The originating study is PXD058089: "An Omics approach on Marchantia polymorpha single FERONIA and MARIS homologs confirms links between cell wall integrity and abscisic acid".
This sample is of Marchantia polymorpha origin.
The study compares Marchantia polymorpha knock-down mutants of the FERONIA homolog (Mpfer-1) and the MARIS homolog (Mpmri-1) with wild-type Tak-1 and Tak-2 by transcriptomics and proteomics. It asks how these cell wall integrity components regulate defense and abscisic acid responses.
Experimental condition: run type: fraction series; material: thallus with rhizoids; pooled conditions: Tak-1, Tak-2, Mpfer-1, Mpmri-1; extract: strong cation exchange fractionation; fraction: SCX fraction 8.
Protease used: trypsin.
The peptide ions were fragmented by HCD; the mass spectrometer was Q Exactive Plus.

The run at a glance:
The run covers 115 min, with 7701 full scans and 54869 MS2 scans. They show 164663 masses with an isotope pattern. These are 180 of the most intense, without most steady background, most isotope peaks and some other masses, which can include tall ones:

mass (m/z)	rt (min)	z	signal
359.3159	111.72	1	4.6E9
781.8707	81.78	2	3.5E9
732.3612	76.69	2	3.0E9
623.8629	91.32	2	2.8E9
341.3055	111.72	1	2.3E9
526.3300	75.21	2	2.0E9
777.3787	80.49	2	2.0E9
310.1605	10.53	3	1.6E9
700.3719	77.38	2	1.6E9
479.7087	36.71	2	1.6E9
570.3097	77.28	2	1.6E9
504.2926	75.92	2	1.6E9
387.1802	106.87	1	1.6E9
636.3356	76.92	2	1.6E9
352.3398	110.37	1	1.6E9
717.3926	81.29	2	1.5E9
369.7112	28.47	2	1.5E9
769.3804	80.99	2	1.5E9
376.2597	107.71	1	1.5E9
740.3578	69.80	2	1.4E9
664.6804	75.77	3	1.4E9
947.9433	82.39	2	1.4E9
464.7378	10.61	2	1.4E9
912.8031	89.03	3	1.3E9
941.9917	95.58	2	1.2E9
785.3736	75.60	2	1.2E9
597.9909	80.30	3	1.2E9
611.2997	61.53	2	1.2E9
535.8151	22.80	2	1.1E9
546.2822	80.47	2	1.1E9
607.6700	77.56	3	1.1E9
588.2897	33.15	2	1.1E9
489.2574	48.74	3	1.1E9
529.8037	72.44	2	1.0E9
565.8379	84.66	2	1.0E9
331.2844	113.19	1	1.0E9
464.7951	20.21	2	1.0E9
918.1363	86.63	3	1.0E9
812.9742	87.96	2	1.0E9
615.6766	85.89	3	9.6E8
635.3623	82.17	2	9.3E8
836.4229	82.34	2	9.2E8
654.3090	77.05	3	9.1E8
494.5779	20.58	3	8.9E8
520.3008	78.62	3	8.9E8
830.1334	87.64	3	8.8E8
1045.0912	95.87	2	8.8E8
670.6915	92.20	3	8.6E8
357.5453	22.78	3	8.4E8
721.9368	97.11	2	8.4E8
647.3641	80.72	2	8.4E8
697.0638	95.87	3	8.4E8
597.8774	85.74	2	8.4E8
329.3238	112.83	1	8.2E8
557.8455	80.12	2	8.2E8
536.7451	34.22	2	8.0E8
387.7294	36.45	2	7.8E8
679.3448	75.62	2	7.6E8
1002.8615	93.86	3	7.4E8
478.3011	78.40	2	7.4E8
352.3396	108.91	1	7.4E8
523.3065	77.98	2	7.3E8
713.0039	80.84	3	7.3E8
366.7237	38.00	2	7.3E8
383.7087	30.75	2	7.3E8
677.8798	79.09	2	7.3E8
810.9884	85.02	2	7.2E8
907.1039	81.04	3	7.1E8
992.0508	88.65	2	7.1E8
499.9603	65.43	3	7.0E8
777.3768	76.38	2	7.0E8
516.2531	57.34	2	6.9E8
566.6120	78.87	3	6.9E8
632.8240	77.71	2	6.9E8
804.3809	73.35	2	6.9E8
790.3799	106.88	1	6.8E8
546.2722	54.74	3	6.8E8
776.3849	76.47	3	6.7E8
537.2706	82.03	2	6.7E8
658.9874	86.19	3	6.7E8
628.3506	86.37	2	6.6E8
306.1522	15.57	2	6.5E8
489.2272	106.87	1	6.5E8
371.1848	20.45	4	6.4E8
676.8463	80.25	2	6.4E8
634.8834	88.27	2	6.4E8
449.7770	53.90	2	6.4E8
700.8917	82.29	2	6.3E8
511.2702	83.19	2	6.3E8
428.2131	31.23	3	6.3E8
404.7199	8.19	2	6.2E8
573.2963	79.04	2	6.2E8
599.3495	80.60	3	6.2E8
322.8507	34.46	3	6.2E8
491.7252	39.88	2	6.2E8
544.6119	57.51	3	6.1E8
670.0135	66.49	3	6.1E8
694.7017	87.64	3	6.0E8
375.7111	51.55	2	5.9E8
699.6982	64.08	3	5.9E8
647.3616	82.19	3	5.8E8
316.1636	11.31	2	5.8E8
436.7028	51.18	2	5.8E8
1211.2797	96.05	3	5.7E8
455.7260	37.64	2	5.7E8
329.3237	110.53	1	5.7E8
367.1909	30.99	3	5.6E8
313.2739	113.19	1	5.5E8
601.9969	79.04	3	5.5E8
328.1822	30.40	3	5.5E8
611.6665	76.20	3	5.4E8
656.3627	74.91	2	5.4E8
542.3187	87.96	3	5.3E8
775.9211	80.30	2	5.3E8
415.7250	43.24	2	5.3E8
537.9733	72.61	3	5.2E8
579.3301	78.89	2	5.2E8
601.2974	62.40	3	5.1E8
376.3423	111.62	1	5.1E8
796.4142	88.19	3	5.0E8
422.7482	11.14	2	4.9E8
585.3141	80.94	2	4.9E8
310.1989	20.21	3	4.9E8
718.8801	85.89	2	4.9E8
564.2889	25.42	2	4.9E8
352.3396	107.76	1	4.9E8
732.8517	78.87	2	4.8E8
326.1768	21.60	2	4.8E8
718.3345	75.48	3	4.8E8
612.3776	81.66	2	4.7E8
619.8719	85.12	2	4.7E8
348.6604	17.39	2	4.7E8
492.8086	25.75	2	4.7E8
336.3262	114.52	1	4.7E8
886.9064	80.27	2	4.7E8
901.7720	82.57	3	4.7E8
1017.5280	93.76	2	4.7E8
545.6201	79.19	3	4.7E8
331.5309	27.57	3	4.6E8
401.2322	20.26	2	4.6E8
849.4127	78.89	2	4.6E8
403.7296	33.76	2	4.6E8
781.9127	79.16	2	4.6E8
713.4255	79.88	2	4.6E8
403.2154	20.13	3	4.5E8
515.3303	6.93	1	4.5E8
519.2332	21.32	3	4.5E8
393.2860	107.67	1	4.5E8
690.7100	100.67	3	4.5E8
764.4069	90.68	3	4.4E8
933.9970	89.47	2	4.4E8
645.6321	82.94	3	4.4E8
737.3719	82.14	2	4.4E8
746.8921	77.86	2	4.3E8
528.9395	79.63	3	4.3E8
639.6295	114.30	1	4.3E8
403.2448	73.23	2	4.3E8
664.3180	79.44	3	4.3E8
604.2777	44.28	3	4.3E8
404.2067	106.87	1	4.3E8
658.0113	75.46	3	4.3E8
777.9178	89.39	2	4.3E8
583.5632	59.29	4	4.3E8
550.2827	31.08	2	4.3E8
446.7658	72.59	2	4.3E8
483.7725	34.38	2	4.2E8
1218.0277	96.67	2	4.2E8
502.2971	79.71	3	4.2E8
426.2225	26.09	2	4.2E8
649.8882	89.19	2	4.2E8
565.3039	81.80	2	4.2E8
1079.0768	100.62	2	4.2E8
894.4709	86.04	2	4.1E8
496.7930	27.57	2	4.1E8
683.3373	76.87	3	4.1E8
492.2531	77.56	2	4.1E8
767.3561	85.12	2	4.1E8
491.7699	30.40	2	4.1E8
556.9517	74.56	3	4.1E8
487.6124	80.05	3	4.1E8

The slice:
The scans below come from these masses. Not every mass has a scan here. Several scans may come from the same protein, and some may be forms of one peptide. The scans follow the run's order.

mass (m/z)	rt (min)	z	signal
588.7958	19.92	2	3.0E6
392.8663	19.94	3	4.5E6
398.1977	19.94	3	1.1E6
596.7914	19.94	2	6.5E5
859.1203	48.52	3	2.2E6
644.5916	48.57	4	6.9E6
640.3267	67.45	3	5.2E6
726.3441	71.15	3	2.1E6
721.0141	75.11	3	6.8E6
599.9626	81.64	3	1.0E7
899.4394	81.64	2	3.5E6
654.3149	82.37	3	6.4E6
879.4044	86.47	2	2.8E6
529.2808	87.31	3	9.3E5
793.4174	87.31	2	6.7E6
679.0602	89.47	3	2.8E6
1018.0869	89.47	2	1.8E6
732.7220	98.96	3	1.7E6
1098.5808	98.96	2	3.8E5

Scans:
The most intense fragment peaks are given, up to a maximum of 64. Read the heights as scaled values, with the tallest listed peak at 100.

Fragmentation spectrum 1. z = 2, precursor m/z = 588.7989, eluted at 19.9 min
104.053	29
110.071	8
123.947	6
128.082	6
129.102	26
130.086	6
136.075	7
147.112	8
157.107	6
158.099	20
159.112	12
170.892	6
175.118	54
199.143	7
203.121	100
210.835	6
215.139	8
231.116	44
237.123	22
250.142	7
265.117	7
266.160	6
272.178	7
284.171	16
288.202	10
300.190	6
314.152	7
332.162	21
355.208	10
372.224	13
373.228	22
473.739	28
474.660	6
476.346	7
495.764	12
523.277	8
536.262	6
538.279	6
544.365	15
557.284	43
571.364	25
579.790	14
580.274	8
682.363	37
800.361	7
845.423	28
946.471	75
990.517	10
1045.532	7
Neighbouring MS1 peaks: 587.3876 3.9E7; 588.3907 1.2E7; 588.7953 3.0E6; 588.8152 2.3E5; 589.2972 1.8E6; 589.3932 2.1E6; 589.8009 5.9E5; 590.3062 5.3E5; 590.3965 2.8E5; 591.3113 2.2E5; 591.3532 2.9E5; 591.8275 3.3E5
Peak labels: 104.053 -> immonium M | 110.071 -> immonium H | 129.102 -> y1-H2O | 130.086 -> y1-NH3 | 136.075 -> immonium Y | 147.112 -> y1 | 203.121 -> a2 | 231.116 -> b2 | 237.123 -> int(TY-CO) | 265.117 -> int(TY) | 266.160 -> y2-H2O | 284.171 -> y2 | 314.152 -> b3-H2O | 332.162 -> b3 | 355.208 -> y3 | 473.739 -> y8++ | 523.277 -> y9++ | 579.790 -> precursor-H2O++ | 580.274 -> precursor-NH3++ | 682.363 -> y6 | 845.423 -> y7 | 946.471 -> y8 | 1045.532 -> y9
First choice: MVTYAQQAHK (90%)
Protein: phosphoribosylaminoimidazole carboxylase (AXG93_2062s1180, A0A176VEU2)

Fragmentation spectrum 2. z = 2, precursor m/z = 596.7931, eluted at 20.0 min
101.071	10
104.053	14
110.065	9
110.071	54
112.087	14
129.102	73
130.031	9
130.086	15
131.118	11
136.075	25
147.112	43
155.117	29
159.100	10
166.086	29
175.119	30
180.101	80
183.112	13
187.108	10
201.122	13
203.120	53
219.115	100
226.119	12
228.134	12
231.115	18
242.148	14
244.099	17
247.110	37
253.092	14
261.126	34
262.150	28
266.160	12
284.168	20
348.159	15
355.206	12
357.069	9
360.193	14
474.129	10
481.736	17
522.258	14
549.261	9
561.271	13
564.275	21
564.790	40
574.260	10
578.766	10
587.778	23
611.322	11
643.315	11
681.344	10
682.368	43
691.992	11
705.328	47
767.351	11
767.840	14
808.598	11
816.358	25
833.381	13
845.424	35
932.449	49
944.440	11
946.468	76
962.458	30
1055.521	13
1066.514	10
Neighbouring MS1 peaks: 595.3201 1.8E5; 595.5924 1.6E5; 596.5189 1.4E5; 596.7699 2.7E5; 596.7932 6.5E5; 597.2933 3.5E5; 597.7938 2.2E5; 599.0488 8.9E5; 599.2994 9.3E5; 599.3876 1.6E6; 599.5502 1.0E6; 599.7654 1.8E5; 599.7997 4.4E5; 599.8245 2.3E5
Compared with scan 1, this peptide measures about 15.99 Da heavier. Recurring here: scan 1's y1, y2, y3, y6, y7 and y8. Moved by the same mass: that scan's b2 to 247.110, b3 to 348.159.
Peak labels: 101.071 -> immonium Q | 104.053 -> immonium M | 110.071 -> immonium H | 129.102 -> y1-H2O | 130.086 -> y1-NH3 | 136.075 -> immonium Y | 147.112 -> y1 | 183.112 -> b2-CH4SO | 219.115 -> a2 | 247.110 -> b2 | 266.160 -> y2-H2O | 284.168 -> y2 | 348.159 -> b3 | 355.206 -> y3 | 564.790 -> precursor-CH4SO++ | 587.778 -> precursor-H2O++ | 611.322 -> y5 | 682.368 -> y6 | 845.424 -> y7 | 946.468 -> y8
First choice: M(+15.99)VTYAQQAHK (99%)
Protein: phosphoribosylaminoimidazole carboxylase (AXG93_2062s1180, A0A176VEU2)

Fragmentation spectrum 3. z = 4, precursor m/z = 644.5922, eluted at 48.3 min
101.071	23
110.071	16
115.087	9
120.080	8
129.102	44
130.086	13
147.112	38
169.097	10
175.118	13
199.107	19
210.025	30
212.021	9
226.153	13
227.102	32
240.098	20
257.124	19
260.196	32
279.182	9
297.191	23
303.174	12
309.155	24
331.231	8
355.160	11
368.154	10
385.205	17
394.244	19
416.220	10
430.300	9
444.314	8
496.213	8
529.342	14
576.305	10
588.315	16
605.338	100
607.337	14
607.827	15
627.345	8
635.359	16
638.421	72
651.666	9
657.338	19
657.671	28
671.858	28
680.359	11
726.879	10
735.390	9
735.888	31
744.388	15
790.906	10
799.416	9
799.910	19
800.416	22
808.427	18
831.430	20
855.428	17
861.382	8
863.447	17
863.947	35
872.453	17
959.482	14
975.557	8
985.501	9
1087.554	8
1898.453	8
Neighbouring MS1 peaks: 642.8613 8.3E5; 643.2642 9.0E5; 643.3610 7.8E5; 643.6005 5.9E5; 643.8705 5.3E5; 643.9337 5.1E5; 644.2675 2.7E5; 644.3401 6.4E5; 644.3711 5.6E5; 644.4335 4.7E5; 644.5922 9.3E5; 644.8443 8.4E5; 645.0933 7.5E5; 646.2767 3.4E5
Peak labels: 101.071 -> immonium Q | 110.071 -> immonium H | 129.102 -> y1-H2O | 130.086 -> y1-NH3 | 147.112 -> y1 | 169.097 -> int(PA) | 199.107 -> int(PE-CO) | 226.153 -> b2 | 227.102 -> int(PE) | 257.124 -> int(QQ) | 260.196 -> y2 | 279.182 -> b3-H2O | 297.191 -> b3 | 303.174 -> b6++ | 309.155 -> int(PPN) | 331.231 -> y3 | 355.160 -> int(PEQ) | 394.244 -> b4 | 416.220 -> b8++ | 444.314 -> y4 | 588.315 -> b6-NH3 | 605.338 -> b6 | 607.337 -> y11-H2O++ | 607.827 -> y11-NH3++ | 638.421 -> y6 | 657.338 -> y17+++ | 657.671 -> y17+++ M+1 | 671.858 -> y12-NH3++ | 735.390 -> y13-H2O++ | 735.888 -> y13-NH3++ | 744.388 -> y13++ | 799.416 -> y14-H2O++ | 799.910 -> y14-NH3++ | 800.416 -> y14-NH3++ M+1 | 808.427 -> y14++ | 831.430 -> b8 | 863.447 -> y15-H2O++ | 863.947 -> y15-NH3++ | 872.453 -> y15++ | 959.482 -> b9 | 975.557 -> y9 | 985.501 -> y17++ | 1087.554 -> b10
First choice: KPAPPNPEQQQQQQAEHPPLAIK with an M+1 precursor (99%)
Protein: Uncharacterized protein (AXG93_4773s1540, A0A176WIY0)

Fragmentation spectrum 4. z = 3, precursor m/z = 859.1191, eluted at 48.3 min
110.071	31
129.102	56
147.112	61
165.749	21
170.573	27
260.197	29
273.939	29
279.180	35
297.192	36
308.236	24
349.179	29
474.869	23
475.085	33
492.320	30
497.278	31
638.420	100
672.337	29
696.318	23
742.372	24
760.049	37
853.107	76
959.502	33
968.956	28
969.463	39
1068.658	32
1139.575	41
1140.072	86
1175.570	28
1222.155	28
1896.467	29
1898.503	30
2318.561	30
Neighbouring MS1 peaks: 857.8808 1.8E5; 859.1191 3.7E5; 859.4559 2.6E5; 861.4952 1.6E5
Peak labels: 110.071 -> immonium H | 129.102 -> y1-H2O | 147.112 -> y1 | 260.197 -> y2 | 279.180 -> b3-H2O | 297.192 -> b3 | 492.320 -> int(PPLAI) | 638.420 -> y6 | 672.337 -> b12++ | 853.107 -> precursor-NH3+++ | 959.502 -> b9 | 968.956 -> b17++ | 969.463 -> b17++ M+1 | 1139.575 -> y20++ | 1140.072 -> y20++ M+1
First choice: KPAPPNPEQQQQQQAEHPPLAIK with an M+1 precursor (85%)
Protein: Uncharacterized protein (AXG93_4773s1540, A0A176WIY0)

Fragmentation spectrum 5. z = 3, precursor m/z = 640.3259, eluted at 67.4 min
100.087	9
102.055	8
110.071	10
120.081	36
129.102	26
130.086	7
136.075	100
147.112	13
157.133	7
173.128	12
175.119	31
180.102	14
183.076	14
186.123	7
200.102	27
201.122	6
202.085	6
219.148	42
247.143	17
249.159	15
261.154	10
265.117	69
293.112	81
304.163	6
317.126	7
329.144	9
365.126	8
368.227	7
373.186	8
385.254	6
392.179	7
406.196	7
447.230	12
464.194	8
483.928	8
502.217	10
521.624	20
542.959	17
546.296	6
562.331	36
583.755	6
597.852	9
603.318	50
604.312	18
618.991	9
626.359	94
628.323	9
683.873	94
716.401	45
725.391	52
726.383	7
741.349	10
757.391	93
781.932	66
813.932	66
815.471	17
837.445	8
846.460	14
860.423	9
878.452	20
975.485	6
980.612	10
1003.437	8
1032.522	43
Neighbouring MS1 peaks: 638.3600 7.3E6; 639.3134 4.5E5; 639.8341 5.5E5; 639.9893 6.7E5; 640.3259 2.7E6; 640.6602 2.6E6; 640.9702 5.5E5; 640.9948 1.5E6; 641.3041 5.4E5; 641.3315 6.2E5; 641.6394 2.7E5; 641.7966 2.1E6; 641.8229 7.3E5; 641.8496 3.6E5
Peak labels: 102.055 -> immonium E | 136.075 -> immonium Y | 173.128 -> int(SI-CO) | 175.119 -> y1 | 201.122 -> int(SI) | 265.117 -> a2 | 293.112 -> b2 | 368.227 -> y3-NH3 | 385.254 -> y3 | 406.196 -> b3 | 542.959 -> y15+++ | 562.331 -> y10++ | 597.852 -> y11++ | 618.991 -> precursor-CH4SO+++ | 626.359 -> y12++ | 683.873 -> y13++ | 725.391 -> y14-CH4SO++ | 757.391 -> y14++ | 781.932 -> y15-CH4SO++ | 813.932 -> y15++ | 846.460 -> y16-CH4SO++ | 878.452 -> y16++
First choice: YEIM(+15.99)DGAPVRGESIPIR (99%)
Protein: Uncharacterized protein (Mp_1g01930, A0AAF6AKJ1)

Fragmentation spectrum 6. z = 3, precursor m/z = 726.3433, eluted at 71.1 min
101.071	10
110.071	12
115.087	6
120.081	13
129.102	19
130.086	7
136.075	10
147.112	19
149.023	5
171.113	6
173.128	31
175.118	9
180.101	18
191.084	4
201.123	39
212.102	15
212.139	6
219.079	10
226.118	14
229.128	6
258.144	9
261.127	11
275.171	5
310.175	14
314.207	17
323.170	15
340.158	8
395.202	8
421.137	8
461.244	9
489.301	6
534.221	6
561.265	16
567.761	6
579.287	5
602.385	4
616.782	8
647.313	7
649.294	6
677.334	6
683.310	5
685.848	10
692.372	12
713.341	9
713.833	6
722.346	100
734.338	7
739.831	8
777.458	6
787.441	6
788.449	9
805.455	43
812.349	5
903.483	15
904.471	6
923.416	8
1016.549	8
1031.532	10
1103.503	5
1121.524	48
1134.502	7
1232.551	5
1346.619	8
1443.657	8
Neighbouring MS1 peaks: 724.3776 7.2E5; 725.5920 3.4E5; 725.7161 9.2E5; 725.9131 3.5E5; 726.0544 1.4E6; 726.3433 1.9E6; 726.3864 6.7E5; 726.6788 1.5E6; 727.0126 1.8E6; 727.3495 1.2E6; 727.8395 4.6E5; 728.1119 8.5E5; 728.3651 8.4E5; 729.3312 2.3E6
Peak labels: 101.071 -> immonium Q | 110.071 -> immonium H | 120.081 -> immonium F | 129.102 -> y1-H2O | 130.086 -> y1-NH3 | 136.075 -> immonium Y | 147.112 -> y1 | 173.128 -> a2 | 191.084 -> int(M(+15.99)A-CO) | 201.123 -> b2 | 219.079 -> int(M(+15.99)A) | 226.118 -> int(PQ) | 261.127 -> int(LM(+15.99)) | 310.175 -> y2 | 314.207 -> b3 | 323.170 -> int(PPQ) | 421.137 -> int(M(+15.99)ASD) | 461.244 -> b4 | 561.265 -> y9++ | 616.782 -> y10-NH3++ | 647.313 -> y5 | 683.310 -> int(PTFEHA) | 713.341 -> y12-H2O++ | 713.833 -> y12-NH3++ | 722.346 -> y12++ | 734.338 -> b7 | 923.416 -> y7 | 1103.503 -> y9-H2O | 1121.524 -> y9 | 1232.551 -> y10-NH3
First choice: SLLM(+15.99)ASDPPQPTFEHAEYK (99%)
Protein: Uncharacterized protein (AXG93_4773s1540, A0A176WIY0)

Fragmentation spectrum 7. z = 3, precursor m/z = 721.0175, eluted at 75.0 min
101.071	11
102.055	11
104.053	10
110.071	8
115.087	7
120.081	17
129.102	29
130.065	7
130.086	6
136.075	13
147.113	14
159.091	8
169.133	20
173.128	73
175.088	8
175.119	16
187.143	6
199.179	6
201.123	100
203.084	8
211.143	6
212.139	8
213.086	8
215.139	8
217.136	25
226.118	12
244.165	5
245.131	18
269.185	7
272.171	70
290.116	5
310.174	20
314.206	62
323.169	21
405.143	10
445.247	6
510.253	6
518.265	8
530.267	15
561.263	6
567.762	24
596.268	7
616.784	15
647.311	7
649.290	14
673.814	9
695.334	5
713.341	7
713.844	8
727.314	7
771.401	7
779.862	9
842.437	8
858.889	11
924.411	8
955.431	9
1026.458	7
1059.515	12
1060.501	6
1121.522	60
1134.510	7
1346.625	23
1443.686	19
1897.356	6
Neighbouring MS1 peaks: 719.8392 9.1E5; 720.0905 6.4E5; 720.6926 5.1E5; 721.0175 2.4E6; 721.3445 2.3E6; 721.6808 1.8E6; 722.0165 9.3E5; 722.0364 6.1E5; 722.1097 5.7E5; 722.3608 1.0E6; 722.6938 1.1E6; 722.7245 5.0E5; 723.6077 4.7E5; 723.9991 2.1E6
Compared with scan 6, the neutral mass is about 15.98 Da lighter. Shared peaks include that scan's b2, b3, y1, y2, y5, y9 and y9++.
Peak labels: 101.071 -> immonium Q | 102.055 -> immonium E | 104.053 -> immonium M | 110.071 -> immonium H | 120.081 -> immonium F | 129.102 -> y1-H2O | 130.086 -> y1-NH3 | 136.075 -> immonium Y | 147.113 -> y1 | 173.128 -> a2 | 175.088 -> int(MA-CO) | 201.123 -> b2 | 203.084 -> int(MA) | 213.086 -> int(DP) | 217.136 -> int(LM-CO) | 226.118 -> int(PQ) | 245.131 -> int(LM) | 290.116 -> int(MAS) | 310.174 -> y2 | 314.206 -> b3 | 323.169 -> int(PPQ) | 405.143 -> int(MASD) | 445.247 -> b4 | 510.253 -> y4 | 561.263 -> y9++ | 616.784 -> y10-NH3++ | 647.311 -> y5 | 673.814 -> y11++ | 713.341 -> y12-H2O++ | 713.844 -> y12-H2O++ M+1 | 779.862 -> y13++ | 858.889 -> y15++ | 924.411 -> y16++ | 1121.522 -> y9 | 1346.625 -> y11 | 1443.686 -> y12
First choice: SLLMASDPPQPTFEHAEYK (99%)
Protein: Uncharacterized protein (AXG93_4773s1540, A0A176WIY0)

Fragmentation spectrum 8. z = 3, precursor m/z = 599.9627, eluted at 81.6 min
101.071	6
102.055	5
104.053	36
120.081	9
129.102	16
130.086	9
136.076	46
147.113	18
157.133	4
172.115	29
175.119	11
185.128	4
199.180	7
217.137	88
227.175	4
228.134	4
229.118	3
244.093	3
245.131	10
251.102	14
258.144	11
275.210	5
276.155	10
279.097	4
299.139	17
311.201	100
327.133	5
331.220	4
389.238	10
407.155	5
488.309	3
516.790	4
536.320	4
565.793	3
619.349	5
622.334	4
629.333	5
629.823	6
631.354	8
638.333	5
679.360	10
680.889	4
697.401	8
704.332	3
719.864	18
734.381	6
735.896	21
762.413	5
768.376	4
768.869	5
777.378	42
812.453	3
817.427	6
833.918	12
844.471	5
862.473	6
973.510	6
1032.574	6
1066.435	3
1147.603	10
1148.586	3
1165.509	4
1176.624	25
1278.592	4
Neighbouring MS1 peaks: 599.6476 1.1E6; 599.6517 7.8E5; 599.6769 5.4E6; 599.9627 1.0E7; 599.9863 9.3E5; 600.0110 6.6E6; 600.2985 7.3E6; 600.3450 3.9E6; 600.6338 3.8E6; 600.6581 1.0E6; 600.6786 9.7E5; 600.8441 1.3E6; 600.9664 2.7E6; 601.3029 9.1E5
Peak labels: 101.071 -> immonium Q | 102.055 -> immonium E | 104.053 -> immonium M | 129.102 -> y1-H2O | 130.086 -> y1-NH3 | 136.076 -> immonium Y | 147.113 -> y1 | 217.137 -> a2 | 229.118 -> int(ID) | 244.093 -> int(QD) | 245.131 -> b2 | 251.102 -> int(DY-CO) | 258.144 -> y2-H2O | 276.155 -> y2 | 279.097 -> int(DY) | 389.238 -> y3 | 407.155 -> int(DYQ) | 488.309 -> y4 | 516.790 -> y9++ | 565.793 -> y10-NH3++ | 619.349 -> y5 | 629.333 -> y11-H2O++ | 629.823 -> y11-NH3++ | 638.333 -> y11++ | 719.864 -> y12++ | 734.381 -> y6 | 768.376 -> y13-H2O++ | 768.869 -> y13-NH3++ | 777.378 -> y13++ | 833.918 -> y14++ | 862.473 -> y7 | 1032.574 -> y9 | 1147.603 -> y10
First choice: MIDYQDGLKDMVLEK (99%)
Protein: phosphoribosylaminoimidazole carboxylase (AXG93_2062s1180, A0A176VEU2)

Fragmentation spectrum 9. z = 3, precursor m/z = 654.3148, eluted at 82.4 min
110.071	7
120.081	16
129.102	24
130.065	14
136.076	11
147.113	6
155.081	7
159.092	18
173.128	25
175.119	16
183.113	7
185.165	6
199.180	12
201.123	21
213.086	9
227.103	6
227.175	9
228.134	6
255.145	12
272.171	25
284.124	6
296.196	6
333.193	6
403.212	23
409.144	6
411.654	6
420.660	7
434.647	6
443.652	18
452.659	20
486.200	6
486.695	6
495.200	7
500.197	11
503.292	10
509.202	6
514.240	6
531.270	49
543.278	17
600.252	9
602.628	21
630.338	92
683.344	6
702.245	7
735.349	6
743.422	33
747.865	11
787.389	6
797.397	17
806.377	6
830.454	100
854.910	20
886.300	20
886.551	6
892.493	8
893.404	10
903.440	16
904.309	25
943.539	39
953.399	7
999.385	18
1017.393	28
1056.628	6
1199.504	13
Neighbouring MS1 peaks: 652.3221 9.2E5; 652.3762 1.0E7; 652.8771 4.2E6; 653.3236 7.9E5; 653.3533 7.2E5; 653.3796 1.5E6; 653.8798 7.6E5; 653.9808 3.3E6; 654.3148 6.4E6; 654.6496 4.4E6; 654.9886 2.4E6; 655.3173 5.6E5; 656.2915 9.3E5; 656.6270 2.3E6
Peak labels: 110.071 -> immonium H | 173.128 -> int(SL-CO) | 175.119 -> y1 | 183.113 -> int(SL-H2O) | 199.180 -> int(LL-CO) | 201.123 -> int(SL) | 227.175 -> int(LL) | 228.134 -> int(VQ) | 255.145 -> y2-NH3 | 272.171 -> y2 | 403.212 -> y3 | 409.144 -> b8++ | 443.652 -> b9-H2O++ | 452.659 -> b9++ | 500.197 -> b10-H2O++ | 509.202 -> b10++ | 514.240 -> y4-NH3 | 531.270 -> y4 | 600.252 -> b12-H2O++ | 630.338 -> y5 | 702.245 -> b7 | 743.422 -> y6 | 830.454 -> y7 | 886.300 -> b9-H2O | 893.404 -> b17++ | 904.309 -> b9 | 943.539 -> y8 | 953.399 -> b10-CH4SO | 999.385 -> b10-H2O | 1017.393 -> b10 | 1056.628 -> y9 | 1199.504 -> b12-H2O
First choice: GSHTDGM(+15.99)DSLLSIVQMPR with an M+1 precursor (90%) / GSH(+15.99)TDGMDSLLSIVQMPR with an M+1 precursor (10%)
The fragments leave the site open.
Protein: phosphoribosylaminoimidazole carboxylase (AXG93_2062s1180, A0A176VEU2)

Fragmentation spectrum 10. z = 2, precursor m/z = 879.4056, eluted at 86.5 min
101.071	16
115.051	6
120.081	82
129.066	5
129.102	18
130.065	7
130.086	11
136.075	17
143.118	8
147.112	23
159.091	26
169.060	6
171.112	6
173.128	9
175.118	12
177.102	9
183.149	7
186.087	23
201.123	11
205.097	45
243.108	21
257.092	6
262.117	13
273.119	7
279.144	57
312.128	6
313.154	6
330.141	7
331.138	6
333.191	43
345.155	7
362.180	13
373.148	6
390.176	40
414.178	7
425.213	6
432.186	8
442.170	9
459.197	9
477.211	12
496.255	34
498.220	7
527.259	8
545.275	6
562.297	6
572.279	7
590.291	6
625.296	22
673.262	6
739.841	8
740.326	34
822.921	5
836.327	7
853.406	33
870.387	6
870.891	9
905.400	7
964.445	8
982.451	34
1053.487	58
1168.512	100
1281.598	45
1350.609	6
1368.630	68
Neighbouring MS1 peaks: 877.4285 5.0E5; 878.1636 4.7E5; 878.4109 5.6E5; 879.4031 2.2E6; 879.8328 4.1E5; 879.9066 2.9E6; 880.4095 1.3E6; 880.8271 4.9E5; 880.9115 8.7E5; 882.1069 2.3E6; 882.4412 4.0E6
Peak labels: 101.071 -> immonium Q | 115.051 -> int(GG) | 120.081 -> immonium F | 129.102 -> y1-H2O | 130.086 -> y1-NH3 | 136.075 -> immonium Y | 147.112 -> y1 | 159.091 -> immonium W | 173.128 -> int(SL-CO) | 177.102 -> a2 | 186.087 -> int(GQ) | 201.123 -> int(SL) | 205.097 -> b2 | 243.108 -> int(GGQ) | 262.117 -> b3 | 273.119 -> int(GQS) | 330.141 -> int(GGQS) | 333.191 -> y2 | 362.180 -> a4 | 373.148 -> b4-NH3 | 390.176 -> b4 | 459.197 -> b5-H2O | 477.211 -> b5 | 496.255 -> y3 | 562.297 -> a6 | 572.279 -> b6-H2O | 590.291 -> b6 | 625.296 -> y4 | 739.841 -> y12-H2O++ | 740.326 -> y5 | 853.406 -> y6 | 870.891 -> precursor-NH3++ | 905.400 -> b9 | 964.445 -> y7-H2O | 982.451 -> y7 | 1053.487 -> y8 | 1168.512 -> y9 | 1281.598 -> y10 | 1350.609 -> y11-H2O | 1368.630 -> y11
First choice: FGGQSLDAELDEYWK (99%)
Protein: Chromatin target of PRMT1 protein C-terminal domain-containing protein (AXG93_4577s1070, A0A176W7G7)

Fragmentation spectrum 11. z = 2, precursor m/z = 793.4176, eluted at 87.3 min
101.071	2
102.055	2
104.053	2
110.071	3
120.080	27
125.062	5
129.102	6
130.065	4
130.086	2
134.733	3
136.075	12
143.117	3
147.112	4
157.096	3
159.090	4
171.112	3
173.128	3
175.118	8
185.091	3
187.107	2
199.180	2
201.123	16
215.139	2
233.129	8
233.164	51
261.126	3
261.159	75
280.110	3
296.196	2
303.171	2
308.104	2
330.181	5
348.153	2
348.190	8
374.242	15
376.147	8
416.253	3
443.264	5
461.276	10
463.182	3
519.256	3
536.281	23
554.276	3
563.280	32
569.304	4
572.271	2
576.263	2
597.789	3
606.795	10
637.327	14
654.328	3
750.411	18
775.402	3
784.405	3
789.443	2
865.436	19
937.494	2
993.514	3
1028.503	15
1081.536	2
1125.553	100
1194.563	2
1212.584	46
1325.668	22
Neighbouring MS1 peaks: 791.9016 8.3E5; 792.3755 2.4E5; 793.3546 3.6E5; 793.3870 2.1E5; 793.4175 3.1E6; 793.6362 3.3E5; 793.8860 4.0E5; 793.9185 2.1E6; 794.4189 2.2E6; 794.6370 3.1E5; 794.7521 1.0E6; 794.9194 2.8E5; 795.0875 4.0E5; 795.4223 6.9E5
Peak labels: 120.080 -> immonium F | 136.075 -> immonium Y | 157.096 -> int(SP-CO) | 173.128 -> int(LS-CO) | 175.118 -> y1 | 185.091 -> int(SP) | 201.123 -> int(LS) | 215.139 -> int(LT) | 233.164 -> a2 | 261.159 -> b2 | 330.181 -> int(FLS-H2O) | 348.153 -> int(SPY) | 348.190 -> int(FLS) | 374.242 -> b3 | 376.147 -> int(PYD) | 443.264 -> b4-H2O | 461.276 -> b4 | 463.182 -> int(SPYD) | 519.256 -> y4-NH3 | 536.281 -> y4 | 554.276 -> y9-H2O++ | 563.280 -> y9++ | 597.789 -> y10-H2O++ | 606.795 -> y10++ | 637.327 -> y5 | 654.328 -> y11-H2O++ | 750.411 -> y6 | 784.405 -> precursor-H2O++ | 865.436 -> y7 | 1028.503 -> y8 | 1125.553 -> y9 | 1194.563 -> y10-H2O | 1212.584 -> y10 | 1325.668 -> y11
First choice: LFLSPYDLTPTYR (99%)
Protein: Uncharacterized protein (Mp_1g01930, A0AAF6AKJ1)

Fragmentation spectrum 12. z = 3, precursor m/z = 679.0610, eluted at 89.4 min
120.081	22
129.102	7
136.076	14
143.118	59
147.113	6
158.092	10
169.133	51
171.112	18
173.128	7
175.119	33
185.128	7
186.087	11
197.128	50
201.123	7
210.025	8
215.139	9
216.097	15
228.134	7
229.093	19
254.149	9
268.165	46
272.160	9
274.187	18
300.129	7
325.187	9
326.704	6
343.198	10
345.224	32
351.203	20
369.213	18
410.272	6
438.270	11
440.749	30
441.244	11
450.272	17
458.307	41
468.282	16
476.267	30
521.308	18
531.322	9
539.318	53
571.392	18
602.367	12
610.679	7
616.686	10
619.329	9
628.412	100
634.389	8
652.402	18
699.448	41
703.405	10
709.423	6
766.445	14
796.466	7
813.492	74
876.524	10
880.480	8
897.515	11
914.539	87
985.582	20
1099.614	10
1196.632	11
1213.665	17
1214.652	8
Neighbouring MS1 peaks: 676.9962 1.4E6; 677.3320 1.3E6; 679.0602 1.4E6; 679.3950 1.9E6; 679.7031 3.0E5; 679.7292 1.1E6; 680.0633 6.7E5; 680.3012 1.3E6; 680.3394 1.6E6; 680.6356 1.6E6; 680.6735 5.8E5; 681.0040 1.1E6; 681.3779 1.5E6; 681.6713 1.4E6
Peak labels: 143.118 -> a2 | 158.092 -> y1-NH3 | 169.133 -> int(PV-CO) | 171.112 -> b2 | 173.128 -> int(TV-CO) | 175.119 -> y1 | 185.128 -> int(AI) | 186.087 -> int(NA) | 197.128 -> int(PV) | 201.123 -> int(TV) | 216.097 -> int(TN) | 228.134 -> int(IN) | 229.093 -> int(NN) | 254.149 -> int(VAT-H2O) | 268.165 -> b3 | 272.160 -> int(VAT) | 274.187 -> y2 | 300.129 -> int(NNA) | 343.198 -> int(ATVA) | 345.224 -> y3 | 369.213 -> int(PVAT) | 410.272 -> a5 | 438.270 -> b5 | 458.307 -> y4 | 468.282 -> int(PVATV) | 521.308 -> b6-H2O | 539.318 -> b6 | 571.392 -> y5 | 628.412 -> y6 | 699.448 -> y7 | 709.423 -> b8 | 796.466 -> y8-NH3 | 813.492 -> y8 | 897.515 -> y9-NH3 | 914.539 -> y9 | 985.582 -> y10 | 1099.614 -> y11 | 1196.632 -> y12-NH3 | 1213.665 -> y12
First choice: GIPVATVAINNATNAGLLAVR (99%)
Protein: phosphoribosylaminoimidazole carboxylase (AXG93_2062s1180, A0A176VEU2)

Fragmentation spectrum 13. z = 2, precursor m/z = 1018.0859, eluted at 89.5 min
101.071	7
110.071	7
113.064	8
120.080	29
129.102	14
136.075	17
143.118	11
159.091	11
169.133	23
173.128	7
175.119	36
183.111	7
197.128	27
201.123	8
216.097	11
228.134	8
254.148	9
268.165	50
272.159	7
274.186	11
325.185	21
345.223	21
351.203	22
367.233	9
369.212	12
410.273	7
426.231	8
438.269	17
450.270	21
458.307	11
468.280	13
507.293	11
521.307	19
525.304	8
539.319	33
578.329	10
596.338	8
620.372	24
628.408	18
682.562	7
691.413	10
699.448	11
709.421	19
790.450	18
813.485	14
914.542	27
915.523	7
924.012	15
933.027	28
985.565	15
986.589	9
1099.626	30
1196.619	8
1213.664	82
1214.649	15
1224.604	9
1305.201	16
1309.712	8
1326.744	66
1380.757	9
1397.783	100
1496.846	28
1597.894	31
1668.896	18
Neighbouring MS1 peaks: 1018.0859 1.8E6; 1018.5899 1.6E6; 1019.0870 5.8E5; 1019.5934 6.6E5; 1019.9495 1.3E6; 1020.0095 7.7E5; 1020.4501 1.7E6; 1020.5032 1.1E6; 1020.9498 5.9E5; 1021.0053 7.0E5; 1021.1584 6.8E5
Same neutral mass as scan 12, in a different charge state and at about the same time. Shared peaks include scan 12's y4, y6, y7, y8, y9, y10, y11 and y12.
Peak labels: 143.118 -> a2 | 169.133 -> int(PV-CO) | 173.128 -> int(TV-CO) | 175.119 -> y1 | 183.111 -> int(TV-H2O) | 197.128 -> int(PV) | 201.123 -> int(TV) | 216.097 -> int(TN) | 228.134 -> int(IN) | 254.148 -> int(VAT-H2O) | 268.165 -> b3 | 272.159 -> int(VAT) | 274.186 -> y2 | 345.223 -> y3 | 367.233 -> b4 | 369.212 -> int(PVAT) | 410.273 -> a5 | 438.269 -> b5 | 458.307 -> y4 | 468.280 -> int(PVATV) | 521.307 -> b6-H2O | 539.319 -> b6 | 620.372 -> b7-H2O | 628.408 -> y6 | 691.413 -> b8-H2O | 699.448 -> y7 | 709.421 -> b8 | 790.450 -> y16-H2O++ | 813.485 -> y8 | 914.542 -> y9 | 924.012 -> y19-H2O++ | 933.027 -> y19++ | 985.565 -> y10 | 1099.626 -> y11 | 1196.619 -> y12-NH3 | 1213.664 -> y12 | 1309.712 -> y13-NH3 | 1326.744 -> y13 | 1380.757 -> y14-NH3 | 1397.783 -> y14 | 1496.846 -> y15 | 1597.894 -> y16
First choice: GIPVATVAINNATNAGLLAVR (99%)
Protein: phosphoribosylaminoimidazole carboxylase (AXG93_2062s1180, A0A176VEU2)

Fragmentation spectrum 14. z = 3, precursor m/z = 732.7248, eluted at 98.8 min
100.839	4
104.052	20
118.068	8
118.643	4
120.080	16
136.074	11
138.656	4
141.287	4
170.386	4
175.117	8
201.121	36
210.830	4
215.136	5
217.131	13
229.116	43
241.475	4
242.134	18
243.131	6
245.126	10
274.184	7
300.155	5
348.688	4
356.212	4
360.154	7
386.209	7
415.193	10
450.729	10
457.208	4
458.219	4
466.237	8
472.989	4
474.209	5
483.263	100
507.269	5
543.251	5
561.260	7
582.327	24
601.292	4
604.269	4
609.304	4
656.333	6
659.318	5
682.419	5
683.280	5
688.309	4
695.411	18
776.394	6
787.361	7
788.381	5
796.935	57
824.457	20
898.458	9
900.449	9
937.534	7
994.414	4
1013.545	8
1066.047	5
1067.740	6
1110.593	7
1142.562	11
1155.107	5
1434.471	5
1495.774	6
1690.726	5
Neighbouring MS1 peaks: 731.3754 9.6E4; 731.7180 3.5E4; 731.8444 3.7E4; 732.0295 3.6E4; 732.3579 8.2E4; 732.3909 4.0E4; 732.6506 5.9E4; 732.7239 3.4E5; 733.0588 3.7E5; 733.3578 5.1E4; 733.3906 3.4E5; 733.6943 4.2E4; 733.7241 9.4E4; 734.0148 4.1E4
Peak labels: 104.052 -> immonium M | 120.080 -> immonium F | 136.074 -> immonium Y | 175.117 -> y1 | 201.121 -> a2 | 215.136 -> int(LE-CO) | 217.131 -> int(PF-CO) | 229.116 -> b2 | 242.134 -> y4++ | 243.131 -> int(LE) | 245.126 -> int(PF) | 356.212 -> int(LLE) | 360.154 -> b3 | 386.209 -> y3 | 415.193 -> int(PPGY) | 457.208 -> b4 | 466.237 -> y4-NH3 | 483.263 -> y4 | 543.251 -> int(PPGYQ) | 582.327 -> y5 | 604.269 -> b5 | 656.333 -> int(PPGYQL) | 695.411 -> y6 | 796.935 -> y14++ | 824.457 -> y7 | 937.534 -> y8
First choice: DLMPFPPGYQLLELVPPNR (99%)
Protein: Uncharacterized protein (AXG93_4773s1540, A0A176WIY0)

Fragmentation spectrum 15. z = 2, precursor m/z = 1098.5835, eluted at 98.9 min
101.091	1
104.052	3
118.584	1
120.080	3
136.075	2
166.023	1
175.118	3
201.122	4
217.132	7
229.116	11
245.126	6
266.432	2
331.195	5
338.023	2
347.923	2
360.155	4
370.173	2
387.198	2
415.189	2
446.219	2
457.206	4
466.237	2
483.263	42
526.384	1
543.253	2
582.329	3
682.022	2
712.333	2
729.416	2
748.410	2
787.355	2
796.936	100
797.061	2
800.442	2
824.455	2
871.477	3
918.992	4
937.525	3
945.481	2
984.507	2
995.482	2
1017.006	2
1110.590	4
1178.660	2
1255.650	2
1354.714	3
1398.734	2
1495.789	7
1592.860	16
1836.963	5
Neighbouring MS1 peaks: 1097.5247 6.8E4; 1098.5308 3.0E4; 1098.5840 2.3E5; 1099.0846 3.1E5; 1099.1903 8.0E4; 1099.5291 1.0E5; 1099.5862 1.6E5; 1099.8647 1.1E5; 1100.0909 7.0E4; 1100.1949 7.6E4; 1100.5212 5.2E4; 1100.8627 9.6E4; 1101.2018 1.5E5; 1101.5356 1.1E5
The same neutral mass as scan 14, at another charge and at about the same time. The peaks in common include scan 14's b2, b3, b4, y1, y4, y5, y7 and y14++.
Peak labels: 104.052 -> immonium M | 120.080 -> immonium F | 136.075 -> immonium Y | 175.118 -> y1 | 201.122 -> a2 | 217.132 -> int(PF-CO) | 229.116 -> b2 | 245.126 -> int(PF) | 360.155 -> b3 | 457.206 -> b4 | 466.237 -> y4-NH3 | 483.263 -> y4 | 543.253 -> int(PPGYQ) | 582.329 -> y5 | 748.410 -> y13++ | 796.936 -> y14++ | 824.455 -> y7 | 918.992 -> y16++ | 984.507 -> y17++ | 1592.860 -> y14 | 1836.963 -> y16
First choice: DLMPFPPGYQLLELVPPNR (99%)
Protein: Uncharacterized protein (AXG93_4773s1540, A0A176WIY0)
Another precursor seems to contribute: VLSNDNPNWGYNAATGVYEDLMAAGIIDPSK, 3+, precursor 1099.19. Ions: 331.195 -> y3 | 446.219 -> y4 | 800.442 -> y8 | 871.477 -> y9

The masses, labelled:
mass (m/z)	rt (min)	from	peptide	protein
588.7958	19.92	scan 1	MVTYAQQAHK	phosphoribosylaminoimidazole carboxylase (A0A176VEU2)
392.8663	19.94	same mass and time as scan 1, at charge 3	MVTYAQQAHK	phosphoribosylaminoimidazole carboxylase (A0A176VEU2)
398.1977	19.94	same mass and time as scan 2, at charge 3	M(+15.99)VTYAQQAHK	phosphoribosylaminoimidazole carboxylase (A0A176VEU2)
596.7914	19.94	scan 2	M(+15.99)VTYAQQAHK	phosphoribosylaminoimidazole carboxylase (A0A176VEU2)
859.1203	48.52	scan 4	KPAPPNPEQQQQQQAEHPPLAIK with an M+1 precursor	Uncharacterized protein (A0A176WIY0)
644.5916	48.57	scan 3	KPAPPNPEQQQQQQAEHPPLAIK with an M+1 precursor	Uncharacterized protein (A0A176WIY0)
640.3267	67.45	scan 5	YEIM(+15.99)DGAPVRGESIPIR	Uncharacterized protein (A0AAF6AKJ1)
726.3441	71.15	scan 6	SLLM(+15.99)ASDPPQPTFEHAEYK	Uncharacterized protein (A0A176WIY0)
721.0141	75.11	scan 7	SLLMASDPPQPTFEHAEYK	Uncharacterized protein (A0A176WIY0)
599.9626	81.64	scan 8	MIDYQDGLKDMVLEK	phosphoribosylaminoimidazole carboxylase (A0A176VEU2)
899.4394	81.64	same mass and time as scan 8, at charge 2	MIDYQDGLKDMVLEK	phosphoribosylaminoimidazole carboxylase (A0A176VEU2)
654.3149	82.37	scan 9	GSHTDGM(+15.99)DSLLSIVQMPR with an M+1 precursor (site uncertain)	phosphoribosylaminoimidazole carboxylase (A0A176VEU2)
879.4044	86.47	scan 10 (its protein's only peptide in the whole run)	FGGQSLDAELDEYWK	Chromatin target of PRMT1 protein C-terminal domain-containing protein (A0A176W7G7) (rests on one peptide)
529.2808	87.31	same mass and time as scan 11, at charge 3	LFLSPYDLTPTYR	Uncharacterized protein (A0AAF6AKJ1)
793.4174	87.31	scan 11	LFLSPYDLTPTYR	Uncharacterized protein (A0AAF6AKJ1)
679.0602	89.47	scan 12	GIPVATVAINNATNAGLLAVR	phosphoribosylaminoimidazole carboxylase (A0A176VEU2)
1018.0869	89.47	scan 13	GIPVATVAINNATNAGLLAVR	phosphoribosylaminoimidazole carboxylase (A0A176VEU2)
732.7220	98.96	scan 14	DLMPFPPGYQLLELVPPNR	Uncharacterized protein (A0A176WIY0)
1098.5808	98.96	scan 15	DLMPFPPGYQLLELVPPNR	Uncharacterized protein (A0A176WIY0)

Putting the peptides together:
- Scans 1, 2, 8, 9, 12 and 13: 4 peptides of phosphoribosylaminoimidazole carboxylase (AXG93_2062s1180, A0A176VEU2). These scans cover residues 556-565, 600-638 and 651-665 of its 679 residues.
- Scans 3, 4, 6, 7, 14 and 15: 3 peptides of Uncharacterized protein (AXG93_4773s1540, A0A176WIY0). These scans cover residues 102-120 and 188-229 of its 499 residues.
- Scans 5 and 11: 2 peptides of Uncharacterized protein (Mp_1g01930, A0AAF6AKJ1). These scans cover residues 233-262 of its 298 residues.